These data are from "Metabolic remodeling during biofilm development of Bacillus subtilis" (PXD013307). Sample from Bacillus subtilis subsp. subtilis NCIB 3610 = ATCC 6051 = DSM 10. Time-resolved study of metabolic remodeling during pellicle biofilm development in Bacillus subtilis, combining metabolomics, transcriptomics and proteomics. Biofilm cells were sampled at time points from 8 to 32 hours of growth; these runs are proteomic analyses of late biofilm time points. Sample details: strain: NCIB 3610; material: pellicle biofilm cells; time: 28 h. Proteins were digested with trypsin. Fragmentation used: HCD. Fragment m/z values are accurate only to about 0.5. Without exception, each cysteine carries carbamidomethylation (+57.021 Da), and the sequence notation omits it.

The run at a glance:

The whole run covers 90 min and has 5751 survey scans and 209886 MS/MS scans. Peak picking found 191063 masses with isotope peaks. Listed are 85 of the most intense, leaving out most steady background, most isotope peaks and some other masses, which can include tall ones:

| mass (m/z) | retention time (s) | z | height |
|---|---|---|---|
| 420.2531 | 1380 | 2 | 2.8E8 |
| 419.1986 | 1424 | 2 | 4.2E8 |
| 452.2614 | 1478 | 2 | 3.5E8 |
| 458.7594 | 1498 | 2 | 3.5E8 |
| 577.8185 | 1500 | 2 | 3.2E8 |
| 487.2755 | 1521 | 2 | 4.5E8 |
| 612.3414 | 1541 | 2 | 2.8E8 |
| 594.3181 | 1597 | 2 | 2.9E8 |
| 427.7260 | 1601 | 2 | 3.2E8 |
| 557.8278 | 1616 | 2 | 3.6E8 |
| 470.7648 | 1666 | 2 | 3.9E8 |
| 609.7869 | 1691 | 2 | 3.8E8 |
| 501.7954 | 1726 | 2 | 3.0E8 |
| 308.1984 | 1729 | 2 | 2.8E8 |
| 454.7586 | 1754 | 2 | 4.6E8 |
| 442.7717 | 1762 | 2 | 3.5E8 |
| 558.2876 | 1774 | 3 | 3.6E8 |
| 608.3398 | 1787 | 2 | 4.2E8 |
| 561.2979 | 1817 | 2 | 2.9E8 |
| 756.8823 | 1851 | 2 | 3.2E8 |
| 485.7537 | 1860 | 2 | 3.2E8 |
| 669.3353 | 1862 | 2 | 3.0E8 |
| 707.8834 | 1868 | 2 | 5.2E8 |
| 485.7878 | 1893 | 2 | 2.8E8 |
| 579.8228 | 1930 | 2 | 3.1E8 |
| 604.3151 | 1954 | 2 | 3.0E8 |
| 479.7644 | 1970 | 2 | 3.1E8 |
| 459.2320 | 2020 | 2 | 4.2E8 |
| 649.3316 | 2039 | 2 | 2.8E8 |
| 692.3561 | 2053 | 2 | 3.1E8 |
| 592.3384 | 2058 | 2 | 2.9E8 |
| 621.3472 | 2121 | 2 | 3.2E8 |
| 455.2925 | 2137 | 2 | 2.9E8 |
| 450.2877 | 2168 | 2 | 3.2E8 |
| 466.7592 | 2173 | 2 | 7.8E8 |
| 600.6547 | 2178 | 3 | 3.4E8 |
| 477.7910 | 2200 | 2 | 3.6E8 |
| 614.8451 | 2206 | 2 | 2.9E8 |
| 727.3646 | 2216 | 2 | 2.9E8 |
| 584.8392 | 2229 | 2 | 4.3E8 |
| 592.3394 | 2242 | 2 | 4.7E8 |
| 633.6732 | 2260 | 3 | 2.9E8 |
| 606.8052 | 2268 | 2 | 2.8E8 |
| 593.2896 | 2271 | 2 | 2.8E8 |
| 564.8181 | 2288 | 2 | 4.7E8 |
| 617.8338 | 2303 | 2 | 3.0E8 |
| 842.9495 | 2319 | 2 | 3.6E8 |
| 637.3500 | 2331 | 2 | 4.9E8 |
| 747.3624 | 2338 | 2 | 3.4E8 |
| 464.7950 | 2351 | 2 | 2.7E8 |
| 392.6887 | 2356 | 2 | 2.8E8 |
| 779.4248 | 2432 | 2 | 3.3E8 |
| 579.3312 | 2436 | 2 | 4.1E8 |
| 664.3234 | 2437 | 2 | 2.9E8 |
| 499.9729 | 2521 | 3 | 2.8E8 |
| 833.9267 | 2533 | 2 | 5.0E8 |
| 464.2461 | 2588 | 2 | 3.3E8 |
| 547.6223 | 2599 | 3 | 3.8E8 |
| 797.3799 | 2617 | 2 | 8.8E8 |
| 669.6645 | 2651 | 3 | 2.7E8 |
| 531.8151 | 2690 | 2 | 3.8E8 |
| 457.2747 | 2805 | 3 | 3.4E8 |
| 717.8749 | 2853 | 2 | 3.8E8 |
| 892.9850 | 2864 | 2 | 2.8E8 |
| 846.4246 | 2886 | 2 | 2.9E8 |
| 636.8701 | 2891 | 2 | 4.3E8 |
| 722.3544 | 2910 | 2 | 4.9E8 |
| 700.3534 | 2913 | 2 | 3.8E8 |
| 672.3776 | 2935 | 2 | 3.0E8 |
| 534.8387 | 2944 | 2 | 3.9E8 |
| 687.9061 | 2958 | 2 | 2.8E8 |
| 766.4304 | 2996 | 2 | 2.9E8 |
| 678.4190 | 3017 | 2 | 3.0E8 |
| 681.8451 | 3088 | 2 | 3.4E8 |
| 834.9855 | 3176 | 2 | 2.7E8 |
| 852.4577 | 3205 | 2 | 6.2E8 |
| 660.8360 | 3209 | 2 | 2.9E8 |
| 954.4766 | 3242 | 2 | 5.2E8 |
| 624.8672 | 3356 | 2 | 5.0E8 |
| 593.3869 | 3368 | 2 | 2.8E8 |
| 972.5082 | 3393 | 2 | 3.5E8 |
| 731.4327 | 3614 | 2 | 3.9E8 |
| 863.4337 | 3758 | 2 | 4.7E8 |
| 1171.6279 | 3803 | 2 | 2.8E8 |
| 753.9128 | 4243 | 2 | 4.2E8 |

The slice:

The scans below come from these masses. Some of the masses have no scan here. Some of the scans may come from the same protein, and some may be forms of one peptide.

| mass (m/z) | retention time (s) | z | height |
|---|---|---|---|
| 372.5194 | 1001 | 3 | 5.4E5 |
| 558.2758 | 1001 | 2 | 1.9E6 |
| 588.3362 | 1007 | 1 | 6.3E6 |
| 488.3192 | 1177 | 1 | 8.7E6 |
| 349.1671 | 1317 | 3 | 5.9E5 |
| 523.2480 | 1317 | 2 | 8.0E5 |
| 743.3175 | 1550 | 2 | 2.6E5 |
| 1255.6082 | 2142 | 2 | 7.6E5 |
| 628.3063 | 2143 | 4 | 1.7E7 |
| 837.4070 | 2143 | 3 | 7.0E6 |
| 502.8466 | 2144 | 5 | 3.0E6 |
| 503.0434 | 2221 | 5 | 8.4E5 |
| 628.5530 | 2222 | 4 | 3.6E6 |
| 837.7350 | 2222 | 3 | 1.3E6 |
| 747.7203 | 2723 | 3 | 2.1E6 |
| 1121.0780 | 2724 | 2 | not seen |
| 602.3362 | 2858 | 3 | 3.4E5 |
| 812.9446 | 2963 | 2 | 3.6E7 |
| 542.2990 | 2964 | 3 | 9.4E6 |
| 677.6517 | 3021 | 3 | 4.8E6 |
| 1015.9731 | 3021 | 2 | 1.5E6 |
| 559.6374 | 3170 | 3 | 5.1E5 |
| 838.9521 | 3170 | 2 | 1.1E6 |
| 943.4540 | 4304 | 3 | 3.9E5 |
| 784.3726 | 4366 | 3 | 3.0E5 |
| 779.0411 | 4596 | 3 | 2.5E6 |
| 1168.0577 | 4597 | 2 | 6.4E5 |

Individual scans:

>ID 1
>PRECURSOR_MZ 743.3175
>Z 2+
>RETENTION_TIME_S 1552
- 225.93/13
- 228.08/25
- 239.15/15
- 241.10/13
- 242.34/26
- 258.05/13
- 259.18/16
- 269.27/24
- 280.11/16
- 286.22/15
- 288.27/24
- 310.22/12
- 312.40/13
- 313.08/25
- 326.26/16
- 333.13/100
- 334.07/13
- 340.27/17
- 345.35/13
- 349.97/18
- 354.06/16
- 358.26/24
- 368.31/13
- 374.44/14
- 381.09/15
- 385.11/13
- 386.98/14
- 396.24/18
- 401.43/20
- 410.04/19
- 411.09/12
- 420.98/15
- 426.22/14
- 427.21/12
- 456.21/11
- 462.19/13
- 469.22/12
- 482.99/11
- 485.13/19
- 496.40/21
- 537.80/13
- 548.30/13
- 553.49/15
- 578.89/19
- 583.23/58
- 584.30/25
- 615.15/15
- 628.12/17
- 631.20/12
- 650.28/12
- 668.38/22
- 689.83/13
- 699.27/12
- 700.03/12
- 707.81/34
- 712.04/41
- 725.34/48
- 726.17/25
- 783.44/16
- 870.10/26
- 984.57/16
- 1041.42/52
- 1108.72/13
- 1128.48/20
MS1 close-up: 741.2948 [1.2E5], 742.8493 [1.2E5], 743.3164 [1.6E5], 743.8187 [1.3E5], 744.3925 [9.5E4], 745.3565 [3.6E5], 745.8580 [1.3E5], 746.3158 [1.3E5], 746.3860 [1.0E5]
Explained peaks:
333.13	y2+
496.40	y3+
583.23	y4+
712.04	y5+
783.44	y6+
984.57	y8+
1041.42	y9+
1128.48	y10+
650.28	y12++
707.81	y13++
358.26	b4+
225.93	b3-H2O+
485.13	b6-NH3+
584.30	y4+ iso1
First choice: ADGNSGNSAESYWK
Est. probability: 0.99
Protein: Uncharacterized membrane protein YjcL (yjcL, O31634)

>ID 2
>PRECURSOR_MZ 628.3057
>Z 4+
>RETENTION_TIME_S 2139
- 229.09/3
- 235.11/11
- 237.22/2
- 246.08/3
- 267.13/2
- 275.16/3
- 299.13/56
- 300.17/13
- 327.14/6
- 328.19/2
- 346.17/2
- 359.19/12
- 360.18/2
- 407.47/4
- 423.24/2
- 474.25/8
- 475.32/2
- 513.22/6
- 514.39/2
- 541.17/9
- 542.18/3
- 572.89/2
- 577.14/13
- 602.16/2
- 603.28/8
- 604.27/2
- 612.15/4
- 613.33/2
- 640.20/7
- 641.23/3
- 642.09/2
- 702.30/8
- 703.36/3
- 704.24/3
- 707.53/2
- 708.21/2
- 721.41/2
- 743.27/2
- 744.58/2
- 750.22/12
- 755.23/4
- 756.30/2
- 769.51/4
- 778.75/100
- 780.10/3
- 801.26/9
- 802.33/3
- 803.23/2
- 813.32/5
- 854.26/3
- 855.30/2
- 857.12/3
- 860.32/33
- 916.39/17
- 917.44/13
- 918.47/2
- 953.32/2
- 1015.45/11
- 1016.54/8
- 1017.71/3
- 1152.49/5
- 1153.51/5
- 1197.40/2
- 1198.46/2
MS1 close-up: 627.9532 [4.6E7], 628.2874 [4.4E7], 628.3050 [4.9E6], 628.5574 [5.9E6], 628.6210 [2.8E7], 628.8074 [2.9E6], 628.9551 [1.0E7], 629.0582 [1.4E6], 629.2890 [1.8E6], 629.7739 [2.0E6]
Explained peaks:
474.25	y5+
813.32	y9+
572.89	y12++
857.12	y19++
750.22	y24+++
513.22	b9++
577.14	b11++
235.11	a2+
475.32	y5+ iso1
First choice: DFGIDHIINAGGGVHGHPNGAQGGGR
Est. probability: 0.90
Protein: 2,3-diketo-5-methylthiopentyl-1-phosphate enolase (mtnW, O31666)

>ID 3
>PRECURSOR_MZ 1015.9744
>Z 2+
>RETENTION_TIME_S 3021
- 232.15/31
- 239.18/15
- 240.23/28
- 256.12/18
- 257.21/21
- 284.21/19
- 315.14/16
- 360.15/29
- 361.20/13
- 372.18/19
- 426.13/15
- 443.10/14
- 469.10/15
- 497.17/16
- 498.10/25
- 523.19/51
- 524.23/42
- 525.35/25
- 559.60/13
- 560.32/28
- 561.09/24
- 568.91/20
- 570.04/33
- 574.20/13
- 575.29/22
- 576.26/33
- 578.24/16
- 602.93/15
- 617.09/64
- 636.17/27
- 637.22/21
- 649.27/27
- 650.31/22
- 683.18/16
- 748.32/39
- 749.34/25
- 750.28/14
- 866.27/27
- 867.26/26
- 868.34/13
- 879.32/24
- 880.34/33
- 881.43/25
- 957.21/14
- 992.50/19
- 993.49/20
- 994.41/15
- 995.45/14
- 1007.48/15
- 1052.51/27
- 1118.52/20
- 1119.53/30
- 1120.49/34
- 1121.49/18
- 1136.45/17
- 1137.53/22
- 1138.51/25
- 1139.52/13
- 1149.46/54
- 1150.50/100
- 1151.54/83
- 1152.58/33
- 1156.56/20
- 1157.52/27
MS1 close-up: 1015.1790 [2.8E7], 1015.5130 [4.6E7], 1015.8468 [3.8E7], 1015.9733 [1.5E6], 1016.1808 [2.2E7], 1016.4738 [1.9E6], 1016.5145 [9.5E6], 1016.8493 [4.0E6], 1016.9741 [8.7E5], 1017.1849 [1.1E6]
Explained peaks:
469.10	y3+
570.04	y4+
683.18	y5+
1156.56	y9+
257.21	b2+
372.18	b3+
443.10	b4+
574.20	b5+
1138.51	y9-H2O+
239.18	b2-H2O+
240.23	b2-NH3+
426.13	b4-NH3+
1139.52	y9-H2O+ iso1
First choice: KQDAMSVDAECILTYMR
Est. probability: 0.90
Protein: Uncharacterized protein YitL (yitL, O06747)

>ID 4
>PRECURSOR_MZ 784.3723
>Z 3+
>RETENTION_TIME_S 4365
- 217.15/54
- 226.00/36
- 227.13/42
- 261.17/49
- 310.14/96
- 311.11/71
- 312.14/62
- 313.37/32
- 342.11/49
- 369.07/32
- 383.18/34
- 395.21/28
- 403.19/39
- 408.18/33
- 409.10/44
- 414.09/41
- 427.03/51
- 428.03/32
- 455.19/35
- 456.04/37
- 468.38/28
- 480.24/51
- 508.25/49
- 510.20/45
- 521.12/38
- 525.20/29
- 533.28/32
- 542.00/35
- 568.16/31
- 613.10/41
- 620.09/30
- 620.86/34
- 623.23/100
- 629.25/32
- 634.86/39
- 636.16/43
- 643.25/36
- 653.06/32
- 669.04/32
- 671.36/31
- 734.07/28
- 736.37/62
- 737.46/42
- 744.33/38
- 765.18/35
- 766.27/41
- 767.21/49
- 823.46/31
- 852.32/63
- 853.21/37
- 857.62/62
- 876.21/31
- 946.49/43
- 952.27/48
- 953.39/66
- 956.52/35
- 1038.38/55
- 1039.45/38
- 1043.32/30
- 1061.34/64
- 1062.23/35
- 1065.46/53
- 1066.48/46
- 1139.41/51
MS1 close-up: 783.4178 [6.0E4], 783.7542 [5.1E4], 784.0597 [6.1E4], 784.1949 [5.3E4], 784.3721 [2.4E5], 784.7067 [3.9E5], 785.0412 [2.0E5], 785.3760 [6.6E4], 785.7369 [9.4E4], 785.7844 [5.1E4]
Explained peaks:
261.17	y2+
408.18	y3+
521.12	y4+
636.16	y5+
852.32	y7+
1038.38	y9+
1139.41	y10+
1043.32	y18++
395.21	b4+
510.20	b5+
623.23	b6+
736.37	b7+
1065.46	b10+
533.28	b10++
765.18	y6+ or y13++
853.21	y7+ iso1
1039.45	y9+ iso1
1066.48	b10+ iso1
First choice: PAPEDIISELFTDASEDLM[Oxidation]NK
Est. probability: 0.99
Protein: Uncharacterized protein YitL (yitL, O06747)

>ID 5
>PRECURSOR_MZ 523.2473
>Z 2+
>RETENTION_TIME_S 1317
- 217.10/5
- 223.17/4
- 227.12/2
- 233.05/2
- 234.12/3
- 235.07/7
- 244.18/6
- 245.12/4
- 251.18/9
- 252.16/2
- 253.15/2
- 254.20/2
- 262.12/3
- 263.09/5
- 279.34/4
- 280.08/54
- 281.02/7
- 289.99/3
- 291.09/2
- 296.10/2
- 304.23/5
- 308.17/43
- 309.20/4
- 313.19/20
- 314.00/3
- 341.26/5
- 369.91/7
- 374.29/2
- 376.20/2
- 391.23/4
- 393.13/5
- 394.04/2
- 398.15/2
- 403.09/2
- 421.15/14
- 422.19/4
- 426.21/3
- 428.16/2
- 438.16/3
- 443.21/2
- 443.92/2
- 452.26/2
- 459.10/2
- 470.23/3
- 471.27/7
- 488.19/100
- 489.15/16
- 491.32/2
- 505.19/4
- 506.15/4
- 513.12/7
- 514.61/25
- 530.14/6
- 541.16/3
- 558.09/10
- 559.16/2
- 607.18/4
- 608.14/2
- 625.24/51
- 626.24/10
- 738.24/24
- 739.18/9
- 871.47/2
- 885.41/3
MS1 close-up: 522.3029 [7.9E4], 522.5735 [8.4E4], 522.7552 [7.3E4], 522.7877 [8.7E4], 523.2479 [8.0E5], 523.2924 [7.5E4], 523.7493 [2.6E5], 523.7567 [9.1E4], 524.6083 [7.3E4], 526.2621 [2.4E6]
Explained peaks:
391.23	y3+
488.19	y4+
625.24	y5+
313.19	y5++
738.24	y6+
885.41	y7+
308.17	b2+
421.15	b3+
558.09	b4+
470.23	y4-H2O+
607.18	y5-H2O+
289.99	b2-H2O+
403.09	b3-H2O+
280.08	a2+
393.13	a3+
422.19	b3+ iso1
489.15	y4+ iso1
559.16	b4+ iso1
626.24	y5+ iso1
739.18	y6+ iso1
First choice: CFIHPSER
Est. probability: 0.99
Protein: Uncharacterized protein YitL (yitL, O06747)

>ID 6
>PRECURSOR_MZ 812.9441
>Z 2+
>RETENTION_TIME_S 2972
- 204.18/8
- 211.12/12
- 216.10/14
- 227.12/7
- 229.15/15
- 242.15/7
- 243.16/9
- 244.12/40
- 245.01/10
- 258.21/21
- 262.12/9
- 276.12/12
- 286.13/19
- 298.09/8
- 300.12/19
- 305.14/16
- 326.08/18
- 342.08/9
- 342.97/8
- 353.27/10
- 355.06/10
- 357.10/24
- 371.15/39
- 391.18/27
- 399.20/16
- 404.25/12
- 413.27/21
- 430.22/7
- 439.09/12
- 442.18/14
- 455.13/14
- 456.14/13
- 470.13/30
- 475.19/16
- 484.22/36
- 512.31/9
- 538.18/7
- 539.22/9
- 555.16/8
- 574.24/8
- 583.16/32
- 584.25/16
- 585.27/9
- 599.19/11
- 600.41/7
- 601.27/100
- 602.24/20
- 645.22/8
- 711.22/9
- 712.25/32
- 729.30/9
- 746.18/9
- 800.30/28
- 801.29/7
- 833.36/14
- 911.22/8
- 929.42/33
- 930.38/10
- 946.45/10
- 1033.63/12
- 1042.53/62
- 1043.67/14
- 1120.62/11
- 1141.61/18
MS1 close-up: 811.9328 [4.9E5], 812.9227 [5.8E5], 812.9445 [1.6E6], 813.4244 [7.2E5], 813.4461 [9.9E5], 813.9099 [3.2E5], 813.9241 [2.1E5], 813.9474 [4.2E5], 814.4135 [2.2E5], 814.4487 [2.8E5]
Explained peaks:
276.12	y2+
391.18	y3+
601.27	y5+
729.30	y6+
800.30	y7+
929.42	y8+
1042.53	y9+
1141.61	y10+
298.09	b3+
413.27	b4+
484.22	b5+
583.16	b6+
602.24	y5+ iso1
801.29	y7+ iso1
930.38	y8+ iso1
1043.67	y9+ iso1
First choice: AIIDAVLEAQPIDEK
Est. probability: 0.99
Protein: 2,3-diketo-5-methylthiopentyl-1-phosphate enolase (mtnW, O31666)

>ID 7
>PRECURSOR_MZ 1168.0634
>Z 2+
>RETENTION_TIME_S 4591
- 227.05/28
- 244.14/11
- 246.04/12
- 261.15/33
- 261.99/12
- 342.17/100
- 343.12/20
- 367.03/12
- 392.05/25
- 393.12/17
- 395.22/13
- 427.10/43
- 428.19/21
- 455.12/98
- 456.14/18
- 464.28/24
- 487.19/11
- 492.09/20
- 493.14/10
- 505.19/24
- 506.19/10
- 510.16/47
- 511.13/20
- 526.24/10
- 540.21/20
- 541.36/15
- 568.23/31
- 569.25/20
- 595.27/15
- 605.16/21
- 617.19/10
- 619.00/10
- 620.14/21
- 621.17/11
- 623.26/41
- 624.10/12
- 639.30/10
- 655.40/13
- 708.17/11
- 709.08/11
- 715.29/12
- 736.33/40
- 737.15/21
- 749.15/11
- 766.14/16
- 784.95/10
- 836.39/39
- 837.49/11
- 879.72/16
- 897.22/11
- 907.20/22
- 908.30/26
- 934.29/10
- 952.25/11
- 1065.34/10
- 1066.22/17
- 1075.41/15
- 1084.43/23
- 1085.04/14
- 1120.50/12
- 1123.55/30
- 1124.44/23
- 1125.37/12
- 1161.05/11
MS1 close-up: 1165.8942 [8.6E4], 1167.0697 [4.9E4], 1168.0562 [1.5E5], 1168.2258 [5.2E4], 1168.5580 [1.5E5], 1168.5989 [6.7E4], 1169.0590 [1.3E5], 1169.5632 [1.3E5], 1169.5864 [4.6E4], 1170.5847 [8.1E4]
Compared with scan 4, the neutral mass is about 15.98 Da lighter. Shared peaks include that scan's b4+, b5+, b6+, b7+, b10+ and y2+. Moved by the same mass: that scan's y3+ to 392.05, y4+ to 505.19, y5+ to 620.14, y7+ to 836.39, y10+ to 1123.55.
Explained peaks:
261.15	y2+
392.05	y3+
505.19	y4+
620.14	y5+
749.15	y6+
836.39	y7+
907.20	y8+
1123.55	y10+
395.22	b4+
510.16	b5+
623.26	b6+
736.33	b7+
952.25	b9+
1065.34	b10+
487.19	y4-H2O+
492.09	b5-H2O+
605.16	b6-H2O+
934.29	b9-H2O+
595.27	a6+
506.19	y4+ iso1
511.13	b5+ iso1
621.17	y5+ iso1
624.10	b6+ iso1
737.15	b7+ iso1
837.49	y7+ iso1
1124.44	y10+ iso1
First choice: PAPEDIISELFTDASEDLMNK
Est. probability: 0.90
Protein: Uncharacterized protein YitL (yitL, O06747)

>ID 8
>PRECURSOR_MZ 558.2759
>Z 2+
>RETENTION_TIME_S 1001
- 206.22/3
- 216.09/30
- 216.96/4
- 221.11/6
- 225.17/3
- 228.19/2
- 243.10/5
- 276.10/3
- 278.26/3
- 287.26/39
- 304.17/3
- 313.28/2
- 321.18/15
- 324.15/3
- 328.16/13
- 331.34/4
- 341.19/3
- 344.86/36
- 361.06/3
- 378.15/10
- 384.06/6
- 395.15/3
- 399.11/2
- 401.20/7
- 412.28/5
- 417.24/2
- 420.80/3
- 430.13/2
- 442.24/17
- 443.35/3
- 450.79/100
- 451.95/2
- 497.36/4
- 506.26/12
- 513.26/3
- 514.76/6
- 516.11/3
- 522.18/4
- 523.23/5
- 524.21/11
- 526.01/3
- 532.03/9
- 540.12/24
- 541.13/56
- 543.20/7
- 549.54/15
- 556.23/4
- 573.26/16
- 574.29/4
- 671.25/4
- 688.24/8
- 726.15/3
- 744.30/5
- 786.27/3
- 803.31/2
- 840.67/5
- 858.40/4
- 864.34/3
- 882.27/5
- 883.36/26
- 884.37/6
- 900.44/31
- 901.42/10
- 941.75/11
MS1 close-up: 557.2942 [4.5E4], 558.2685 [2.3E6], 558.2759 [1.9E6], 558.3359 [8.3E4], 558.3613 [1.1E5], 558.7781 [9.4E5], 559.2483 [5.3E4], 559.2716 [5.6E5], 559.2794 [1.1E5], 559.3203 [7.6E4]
Explained peaks:
304.17	y2+
573.26	y4+
287.26	y4++
688.24	y5+
344.86	y5++
803.31	y6+
900.44	y7+
450.79	y7++
514.76	y8++
216.09	b2+
313.28	b3+
543.20	b5+
442.24	y3-H2O+
883.36	y7-NH3+
549.54	precursor-H2O++
443.35	y3-H2O+ iso1
574.29	y4+ iso1
884.37	y7-NH3+ iso1
901.42	y7+ iso1
First choice: SQPDDIRER
Est. probability: 0.99
Protein: Uncharacterized protein YitL (yitL, O06747)

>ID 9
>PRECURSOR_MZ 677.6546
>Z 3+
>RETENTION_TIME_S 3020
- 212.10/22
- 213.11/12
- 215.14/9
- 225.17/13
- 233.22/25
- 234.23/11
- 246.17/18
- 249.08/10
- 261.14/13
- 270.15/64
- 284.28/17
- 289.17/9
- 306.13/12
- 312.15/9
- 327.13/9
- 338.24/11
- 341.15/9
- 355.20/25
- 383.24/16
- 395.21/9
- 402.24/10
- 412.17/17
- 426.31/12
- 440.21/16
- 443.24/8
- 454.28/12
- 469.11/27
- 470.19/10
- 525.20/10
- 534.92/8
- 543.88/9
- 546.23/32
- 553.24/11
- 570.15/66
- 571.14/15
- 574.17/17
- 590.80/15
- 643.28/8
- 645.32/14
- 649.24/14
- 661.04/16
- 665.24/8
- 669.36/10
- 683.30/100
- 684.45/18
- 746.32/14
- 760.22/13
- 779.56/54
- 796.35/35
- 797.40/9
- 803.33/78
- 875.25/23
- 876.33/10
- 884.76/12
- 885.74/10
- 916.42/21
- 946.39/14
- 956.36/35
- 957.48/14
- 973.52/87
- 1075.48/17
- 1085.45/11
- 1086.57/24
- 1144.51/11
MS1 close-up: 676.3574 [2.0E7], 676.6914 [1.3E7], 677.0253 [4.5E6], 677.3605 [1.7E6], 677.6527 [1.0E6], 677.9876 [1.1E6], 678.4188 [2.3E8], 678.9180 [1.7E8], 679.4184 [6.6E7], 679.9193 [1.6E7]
The same neutral mass as scan 3, in a different charge state and at about the same time. Shared peaks include that scan's b4+, b5+, y3+, y4+ and y5+.
Explained peaks:
306.13	y2+
469.11	y3+
570.15	y4+
683.30	y5+
796.35	y6+
956.36	y7+
1085.45	y8+
443.24	b4+
574.17	b5+
760.22	b7+
875.25	b8+
946.39	b9+
1075.48	b10+
665.24	y5-H2O+
643.28	b6-H2O+
470.19	y3+ iso1
571.14	y4+ iso1
684.45	y5+ iso1
797.40	y6+ iso1
876.33	b8+ iso1
957.48	y7+ iso1
First choice: KQDAMSVDAECILTYMR
Est. probability: 0.90
Protein: Uncharacterized protein YitL (yitL, O06747)

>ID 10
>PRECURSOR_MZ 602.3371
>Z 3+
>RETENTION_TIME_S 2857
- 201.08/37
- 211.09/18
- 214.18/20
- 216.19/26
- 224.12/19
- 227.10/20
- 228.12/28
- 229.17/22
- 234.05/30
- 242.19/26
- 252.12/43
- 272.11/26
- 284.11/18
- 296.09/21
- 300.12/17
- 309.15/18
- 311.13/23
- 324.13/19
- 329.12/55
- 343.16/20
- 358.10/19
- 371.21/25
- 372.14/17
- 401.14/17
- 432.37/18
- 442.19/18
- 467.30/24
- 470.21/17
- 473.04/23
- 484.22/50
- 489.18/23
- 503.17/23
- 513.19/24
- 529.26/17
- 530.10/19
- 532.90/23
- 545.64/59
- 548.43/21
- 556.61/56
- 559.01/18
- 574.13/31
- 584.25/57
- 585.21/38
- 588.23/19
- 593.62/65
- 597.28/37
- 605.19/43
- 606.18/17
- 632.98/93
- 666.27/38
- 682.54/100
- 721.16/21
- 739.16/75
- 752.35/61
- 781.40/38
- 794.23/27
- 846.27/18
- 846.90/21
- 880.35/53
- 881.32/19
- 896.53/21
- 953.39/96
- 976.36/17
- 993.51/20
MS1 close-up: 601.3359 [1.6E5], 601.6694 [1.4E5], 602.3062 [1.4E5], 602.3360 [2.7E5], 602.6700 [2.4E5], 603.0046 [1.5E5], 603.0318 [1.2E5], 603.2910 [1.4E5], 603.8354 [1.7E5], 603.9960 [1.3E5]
Explained peaks:
224.12	y4++
605.19	y6+
752.35	y7+
880.35	y8+
993.51	y9+
532.90	y10++
597.28	y11++
632.98	y12++
682.54	y13++
739.16	y14++
846.90	y16++
201.08	b2+
329.12	b3+
442.19	b4+
343.16	y3-NH3+
311.13	b3-H2O+
588.23	y6-NH3+ or y11-H2O++
606.18	y6+ iso1
881.32	y8+ iso1
First choice: LSQLVAEAIQFGTSGRK
Est. probability: 0.99
Protein: Mini-ribonuclease 3 (mrnC, O31418)

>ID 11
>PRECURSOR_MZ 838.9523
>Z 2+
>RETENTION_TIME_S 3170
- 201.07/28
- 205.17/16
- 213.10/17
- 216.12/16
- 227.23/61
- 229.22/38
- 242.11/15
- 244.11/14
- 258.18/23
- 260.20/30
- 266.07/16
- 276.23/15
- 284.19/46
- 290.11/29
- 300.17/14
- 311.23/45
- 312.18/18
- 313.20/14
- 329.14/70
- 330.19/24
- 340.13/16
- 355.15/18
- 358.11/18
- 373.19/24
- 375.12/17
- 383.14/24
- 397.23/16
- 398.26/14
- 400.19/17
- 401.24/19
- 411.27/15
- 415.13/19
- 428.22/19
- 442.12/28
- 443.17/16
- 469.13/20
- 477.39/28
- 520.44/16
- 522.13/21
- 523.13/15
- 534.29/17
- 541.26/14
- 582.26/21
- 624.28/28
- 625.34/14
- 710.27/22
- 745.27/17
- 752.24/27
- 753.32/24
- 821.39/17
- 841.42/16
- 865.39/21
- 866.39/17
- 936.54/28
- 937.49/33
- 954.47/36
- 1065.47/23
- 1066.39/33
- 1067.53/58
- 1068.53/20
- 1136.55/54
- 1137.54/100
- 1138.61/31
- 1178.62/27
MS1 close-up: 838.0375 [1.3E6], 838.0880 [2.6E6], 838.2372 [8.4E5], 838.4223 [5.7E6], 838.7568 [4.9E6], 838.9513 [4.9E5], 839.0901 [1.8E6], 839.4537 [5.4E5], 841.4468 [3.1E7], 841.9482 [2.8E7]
Relative to scan 10, the neutral mass is about 128.10 Da lighter. Recurring here: that scan's b2+, b3+ and b4+. Moved by the same mass: that scan's y6+ to 477.39 (y5+ here), y7+ to 624.28 (y6+ here), y8+ to 752.24 (y7+ here), y9+ to 865.39 (y8+ here).
Explained peaks:
477.39	y5+
624.28	y6+
752.24	y7+
865.39	y8+
936.54	y9+
1065.47	y10+
1136.55	y11+
201.07	b2+
329.14	b3+
442.12	b4+
541.26	b5+
311.23	b3-H2O+
625.34	y6+ iso1
First choice: LSQLVAEAIQFGTSGR
Est. probability: 0.99
Protein: Mini-ribonuclease 3 (mrnC, O31418)

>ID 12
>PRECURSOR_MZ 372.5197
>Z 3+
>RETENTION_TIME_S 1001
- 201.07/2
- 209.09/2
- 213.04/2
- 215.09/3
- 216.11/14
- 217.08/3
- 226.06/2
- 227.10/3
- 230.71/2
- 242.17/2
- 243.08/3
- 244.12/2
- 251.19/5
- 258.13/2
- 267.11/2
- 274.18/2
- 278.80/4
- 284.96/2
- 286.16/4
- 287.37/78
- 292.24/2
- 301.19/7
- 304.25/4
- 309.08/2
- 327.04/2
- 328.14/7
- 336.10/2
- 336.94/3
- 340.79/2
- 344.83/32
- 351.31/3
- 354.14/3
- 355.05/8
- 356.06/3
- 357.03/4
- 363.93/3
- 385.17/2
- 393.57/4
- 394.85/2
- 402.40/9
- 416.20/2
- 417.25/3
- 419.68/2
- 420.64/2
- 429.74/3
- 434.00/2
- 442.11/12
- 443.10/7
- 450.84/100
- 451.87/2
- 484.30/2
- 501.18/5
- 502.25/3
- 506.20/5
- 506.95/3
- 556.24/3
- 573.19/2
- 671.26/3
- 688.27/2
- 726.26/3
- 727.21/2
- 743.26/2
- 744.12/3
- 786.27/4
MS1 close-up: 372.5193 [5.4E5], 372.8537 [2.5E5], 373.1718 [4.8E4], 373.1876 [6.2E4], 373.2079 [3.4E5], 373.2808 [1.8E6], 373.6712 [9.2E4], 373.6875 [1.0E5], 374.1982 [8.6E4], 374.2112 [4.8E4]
The same neutral mass as scan 8, in a different charge state and at about the same time. Shared peaks include scan 8's b2+, y2+, y4++, y5++ and y7++.
Explained peaks:
304.25	y2+
287.37	y4++
344.83	y5++
402.40	y6++
450.84	y7++
216.11	b2+
286.16	y2-H2O+
First choice: SQPDDIRER
Est. probability: 0.99
Protein: Uncharacterized protein YitL (yitL, O06747)

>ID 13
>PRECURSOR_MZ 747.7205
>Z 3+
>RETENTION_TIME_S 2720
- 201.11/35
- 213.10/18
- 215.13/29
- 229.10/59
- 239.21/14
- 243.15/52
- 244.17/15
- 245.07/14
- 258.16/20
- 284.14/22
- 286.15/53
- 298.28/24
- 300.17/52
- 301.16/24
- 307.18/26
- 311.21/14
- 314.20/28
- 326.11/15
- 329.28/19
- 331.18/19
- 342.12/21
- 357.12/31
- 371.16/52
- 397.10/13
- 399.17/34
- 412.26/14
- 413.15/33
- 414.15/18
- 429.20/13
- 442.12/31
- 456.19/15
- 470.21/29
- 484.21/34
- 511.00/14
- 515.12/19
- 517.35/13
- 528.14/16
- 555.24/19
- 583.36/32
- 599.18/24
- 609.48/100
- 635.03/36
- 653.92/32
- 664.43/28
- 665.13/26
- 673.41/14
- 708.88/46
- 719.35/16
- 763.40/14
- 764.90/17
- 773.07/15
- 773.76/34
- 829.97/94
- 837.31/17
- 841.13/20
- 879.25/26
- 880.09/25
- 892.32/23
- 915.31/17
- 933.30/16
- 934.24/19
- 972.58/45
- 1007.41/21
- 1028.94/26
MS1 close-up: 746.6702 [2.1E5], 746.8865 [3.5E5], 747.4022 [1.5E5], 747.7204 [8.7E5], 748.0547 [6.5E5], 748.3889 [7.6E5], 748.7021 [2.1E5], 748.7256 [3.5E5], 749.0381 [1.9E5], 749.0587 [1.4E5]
Relative to scan 6, the neutral mass is about 616.27 Da heavier. The peaks in common include that scan's b3+, b4+, b5+ and b6+. Shifted by that mass: scan 6's y2+ to 892.32 (y7+ here), y3+ to 1007.41 (y8+ here).
Explained peaks:
307.18	y2+
635.03	y5+
763.40	y6+
892.32	y7+
1007.41	y8+
609.48	y10++
673.41	y11++
708.88	y12++
773.76	y13++
829.97	y14++
879.25	y15++
915.31	y16++
972.58	y17++
1028.94	y18++
298.28	b3+
413.15	b4+
484.21	b5+
583.36	b6+
First choice: AIIDAVLEAQPIDEKAEQCK
Est. probability: 0.99
Protein: 2,3-diketo-5-methylthiopentyl-1-phosphate enolase (mtnW, O31666)

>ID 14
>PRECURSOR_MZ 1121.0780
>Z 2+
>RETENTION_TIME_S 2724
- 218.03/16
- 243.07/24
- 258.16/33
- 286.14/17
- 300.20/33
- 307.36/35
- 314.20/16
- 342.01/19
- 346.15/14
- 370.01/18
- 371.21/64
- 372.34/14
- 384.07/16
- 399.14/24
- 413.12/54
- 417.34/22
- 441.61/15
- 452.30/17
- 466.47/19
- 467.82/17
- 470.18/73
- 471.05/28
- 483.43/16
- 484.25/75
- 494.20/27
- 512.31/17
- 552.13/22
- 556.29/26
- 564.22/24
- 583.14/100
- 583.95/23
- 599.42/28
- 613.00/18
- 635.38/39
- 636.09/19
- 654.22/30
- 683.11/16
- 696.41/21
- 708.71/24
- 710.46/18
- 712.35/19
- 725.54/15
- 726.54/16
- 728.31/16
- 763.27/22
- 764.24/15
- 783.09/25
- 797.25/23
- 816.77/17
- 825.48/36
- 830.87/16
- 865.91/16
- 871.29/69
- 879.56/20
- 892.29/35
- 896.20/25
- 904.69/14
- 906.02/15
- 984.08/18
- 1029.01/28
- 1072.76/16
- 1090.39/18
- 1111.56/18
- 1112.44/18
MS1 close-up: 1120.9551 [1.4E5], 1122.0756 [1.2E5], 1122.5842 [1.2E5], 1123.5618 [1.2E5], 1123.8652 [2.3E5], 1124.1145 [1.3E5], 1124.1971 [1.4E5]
Same neutral mass as scan 13, in a different charge state and at about the same time. The peaks in common include that scan's b4+, b5+, b6+, y2+, y5+, y6+, y7+ and y18++.
Explained peaks:
307.36	y2+
564.22	y4+
635.38	y5+
763.27	y6+
892.29	y7+
1029.01	y18++
413.12	b4+
484.25	b5+
583.14	b6+
696.41	b7+
825.48	b8+
583.95	b6+ iso1
First choice: AIIDAVLEAQPIDEKAEQCK
Est. probability: 0.99
Protein: 2,3-diketo-5-methylthiopentyl-1-phosphate enolase (mtnW, O31666)

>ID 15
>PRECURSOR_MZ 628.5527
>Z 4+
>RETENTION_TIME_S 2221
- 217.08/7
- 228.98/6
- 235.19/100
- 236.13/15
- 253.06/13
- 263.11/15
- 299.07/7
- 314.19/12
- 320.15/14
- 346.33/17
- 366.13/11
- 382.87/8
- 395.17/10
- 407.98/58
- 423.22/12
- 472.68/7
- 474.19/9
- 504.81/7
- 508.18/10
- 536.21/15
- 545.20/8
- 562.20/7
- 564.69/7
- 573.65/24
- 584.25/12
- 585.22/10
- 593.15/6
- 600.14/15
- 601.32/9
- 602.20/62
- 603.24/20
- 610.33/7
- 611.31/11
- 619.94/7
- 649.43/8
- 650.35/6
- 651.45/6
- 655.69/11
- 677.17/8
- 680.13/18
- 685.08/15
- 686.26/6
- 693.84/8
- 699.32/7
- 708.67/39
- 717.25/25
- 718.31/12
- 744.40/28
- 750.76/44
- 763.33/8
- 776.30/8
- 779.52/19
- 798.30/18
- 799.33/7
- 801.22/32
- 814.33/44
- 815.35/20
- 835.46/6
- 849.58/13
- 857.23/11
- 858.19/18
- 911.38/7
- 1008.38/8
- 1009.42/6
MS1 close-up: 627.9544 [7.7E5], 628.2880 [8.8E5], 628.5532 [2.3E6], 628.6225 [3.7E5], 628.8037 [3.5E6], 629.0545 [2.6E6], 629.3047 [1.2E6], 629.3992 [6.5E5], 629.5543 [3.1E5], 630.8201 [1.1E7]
Explained peaks:
346.33	y4+
474.19	y5+
545.20	y6+
602.20	y7+
717.25	y8+
814.33	y9+
407.98	y9++
1008.38	y11+
708.67	y16++
472.68	y16+++
801.22	y18++
857.23	y19++
693.84	y22+++
750.76	y24+++
263.11	b2+
320.15	b3+
685.08	b6+
798.30	b7+
911.38	b8+
849.58	b17++
584.25	y7-H2O+
235.19	a2+
680.13	y15++ or b21+++
603.24	y7+ iso1
686.26	b6+ iso1
718.31	y8+ iso1
799.33	b7+ iso1
815.35	y9+ iso1
1009.42	y11+ iso1
First choice: DFGIDHIINAGGGVHGHPN[Deamidated]GAQGGGR
Est. probability: 0.98
Protein: 2,3-diketo-5-methylthiopentyl-1-phosphate enolase (mtnW, O31666)

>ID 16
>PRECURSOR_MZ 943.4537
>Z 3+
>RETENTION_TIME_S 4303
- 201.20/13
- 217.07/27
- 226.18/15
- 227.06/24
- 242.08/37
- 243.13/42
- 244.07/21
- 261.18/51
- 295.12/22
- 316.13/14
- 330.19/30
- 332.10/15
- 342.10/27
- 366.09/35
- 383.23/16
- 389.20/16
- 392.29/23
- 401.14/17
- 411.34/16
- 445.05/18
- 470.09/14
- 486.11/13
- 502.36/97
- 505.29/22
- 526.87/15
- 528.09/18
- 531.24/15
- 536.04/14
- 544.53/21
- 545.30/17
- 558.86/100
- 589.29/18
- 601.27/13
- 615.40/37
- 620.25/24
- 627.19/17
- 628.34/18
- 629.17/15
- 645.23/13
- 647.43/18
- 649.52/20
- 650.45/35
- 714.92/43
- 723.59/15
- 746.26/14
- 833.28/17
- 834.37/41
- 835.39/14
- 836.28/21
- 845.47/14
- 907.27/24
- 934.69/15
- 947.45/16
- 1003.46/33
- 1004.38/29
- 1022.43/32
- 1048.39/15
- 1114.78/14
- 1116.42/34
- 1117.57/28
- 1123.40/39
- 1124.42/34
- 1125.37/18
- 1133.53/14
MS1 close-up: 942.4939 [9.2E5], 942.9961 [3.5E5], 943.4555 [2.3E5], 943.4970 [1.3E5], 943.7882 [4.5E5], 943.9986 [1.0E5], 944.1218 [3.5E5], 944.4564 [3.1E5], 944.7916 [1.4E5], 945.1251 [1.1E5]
Against scan 7, the neutral mass is about 493.23 Da heavier. The peaks in common include that scan's y2+, y3+, y4+, y5+, y7+, y8+ and y10+. Moved by the same mass: that scan's b5+ to 1003.46 (b9+ here), b6+ to 1116.42 (b10+ here).
Explained peaks:
261.18	y2+
392.29	y3+
505.29	y4+
620.25	y5+
836.28	y7+
907.27	y8+
1022.43	y9+
1123.40	y10+
295.12	b2+
366.09	b3+
1003.46	b9+
502.36	b9++
1116.42	b10+
558.86	b10++
615.40	b11++
723.59	b13++
243.13	y2-H2O+
645.23	b6-NH3+
1117.57	b10+ iso1
1124.42	y10+ iso1
First choice: M[Oxidation]FAKPAPEDIISELFTDASEDLMNK
Est. probability: 0.99
Protein: Uncharacterized protein YitL (yitL, O06747)

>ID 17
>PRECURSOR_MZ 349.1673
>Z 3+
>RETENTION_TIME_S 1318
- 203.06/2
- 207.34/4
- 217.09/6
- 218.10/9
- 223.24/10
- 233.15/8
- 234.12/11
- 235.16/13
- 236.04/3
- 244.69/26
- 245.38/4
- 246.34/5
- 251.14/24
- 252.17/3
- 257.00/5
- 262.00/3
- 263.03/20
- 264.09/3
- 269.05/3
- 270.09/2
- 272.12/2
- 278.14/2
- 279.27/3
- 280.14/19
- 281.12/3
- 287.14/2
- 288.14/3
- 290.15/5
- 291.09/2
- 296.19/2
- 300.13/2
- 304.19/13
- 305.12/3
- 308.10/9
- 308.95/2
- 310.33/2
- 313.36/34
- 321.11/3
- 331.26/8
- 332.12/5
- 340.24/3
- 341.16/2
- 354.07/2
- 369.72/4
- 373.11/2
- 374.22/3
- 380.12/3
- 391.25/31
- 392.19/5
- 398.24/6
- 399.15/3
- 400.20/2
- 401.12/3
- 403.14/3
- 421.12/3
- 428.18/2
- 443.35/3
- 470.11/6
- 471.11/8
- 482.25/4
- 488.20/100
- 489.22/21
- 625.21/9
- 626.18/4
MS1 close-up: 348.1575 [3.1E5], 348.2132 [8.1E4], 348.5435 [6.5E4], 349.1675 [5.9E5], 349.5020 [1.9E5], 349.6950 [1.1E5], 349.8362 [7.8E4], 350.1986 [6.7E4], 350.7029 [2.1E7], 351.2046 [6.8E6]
Same neutral mass as scan 5, in a different charge state and at about the same time. Recurring here: scan 5's b2+, b3+, y3+, y4+, y5+ and y5++.
Explained peaks:
304.19	y2+
391.25	y3+
488.20	y4+
244.69	y4++
625.21	y5+
313.36	y5++
308.10	b2+
421.12	b3+
392.19	y3+ iso1
489.22	y4+ iso1
626.18	y5+ iso1
First choice: CFIHPSER
Est. probability: 0.99
Protein: Uncharacterized protein YitL (yitL, O06747)

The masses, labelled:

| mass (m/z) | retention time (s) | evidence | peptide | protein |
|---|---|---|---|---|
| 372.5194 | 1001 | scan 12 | SQPDDIRER | yitL |
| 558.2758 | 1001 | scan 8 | SQPDDIRER | yitL |
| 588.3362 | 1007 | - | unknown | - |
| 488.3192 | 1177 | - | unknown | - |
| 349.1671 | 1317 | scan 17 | CFIHPSER | yitL |
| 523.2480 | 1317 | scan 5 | CFIHPSER | yitL |
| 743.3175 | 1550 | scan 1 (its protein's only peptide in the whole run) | ADGNSGNSAESYWK | yjcL (rests on one peptide) |
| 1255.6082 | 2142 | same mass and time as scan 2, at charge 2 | DFGIDHIINAGGGVHGHPNGAQGGGR | mtnW |
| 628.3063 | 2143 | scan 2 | DFGIDHIINAGGGVHGHPNGAQGGGR | mtnW |
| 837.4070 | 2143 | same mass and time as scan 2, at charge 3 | DFGIDHIINAGGGVHGHPNGAQGGGR | mtnW |
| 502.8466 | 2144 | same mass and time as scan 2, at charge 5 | DFGIDHIINAGGGVHGHPNGAQGGGR | mtnW |
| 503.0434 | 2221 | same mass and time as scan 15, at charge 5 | DFGIDHIINAGGGVHGHPN[Deamidated]GAQGGGR | mtnW |
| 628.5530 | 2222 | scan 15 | DFGIDHIINAGGGVHGHPN[Deamidated]GAQGGGR | mtnW |
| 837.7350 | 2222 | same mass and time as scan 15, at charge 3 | DFGIDHIINAGGGVHGHPN[Deamidated]GAQGGGR | mtnW |
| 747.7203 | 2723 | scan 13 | AIIDAVLEAQPIDEKAEQCK | mtnW |
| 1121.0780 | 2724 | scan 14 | AIIDAVLEAQPIDEKAEQCK | mtnW |
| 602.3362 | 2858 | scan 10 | LSQLVAEAIQFGTSGRK | mrnC |
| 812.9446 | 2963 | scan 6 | AIIDAVLEAQPIDEK | mtnW |
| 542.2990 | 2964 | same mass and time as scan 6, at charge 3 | AIIDAVLEAQPIDEK | mtnW |
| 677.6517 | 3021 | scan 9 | KQDAMSVDAECILTYMR | yitL |
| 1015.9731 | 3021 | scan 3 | KQDAMSVDAECILTYMR | yitL |
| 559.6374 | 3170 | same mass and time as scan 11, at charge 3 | LSQLVAEAIQFGTSGR | mrnC |
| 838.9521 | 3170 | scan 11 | LSQLVAEAIQFGTSGR | mrnC |
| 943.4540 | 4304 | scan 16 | M[Oxidation]FAKPAPEDIISELFTDASEDLMNK | yitL |
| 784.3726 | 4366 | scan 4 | PAPEDIISELFTDASEDLM[Oxidation]NK | yitL |
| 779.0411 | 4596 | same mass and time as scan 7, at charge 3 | PAPEDIISELFTDASEDLMNK | yitL |
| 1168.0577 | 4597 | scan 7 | PAPEDIISELFTDASEDLMNK | yitL |

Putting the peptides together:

- Scans 2, 6, 13, 14 and 15: 3 peptides of 2,3-diketo-5-methylthiopentyl-1-phosphate enolase (mtnW, O31666). These scans cover residues 342-367 and 371-390 of its 405 residues.
- Scans 3, 4, 5, 7, 8, 9, 12, 16 and 17: 5 peptides of Uncharacterized protein YitL (yitL, O06747). These scans cover residues 144-168, 192-199, 230-246 and 258-266 of its 298 residues.
- Scans 10 and 11: 2 peptides of Mini-ribonuclease 3 (mrnC, O31418). These scans cover residues 121-137 of its 143 residues.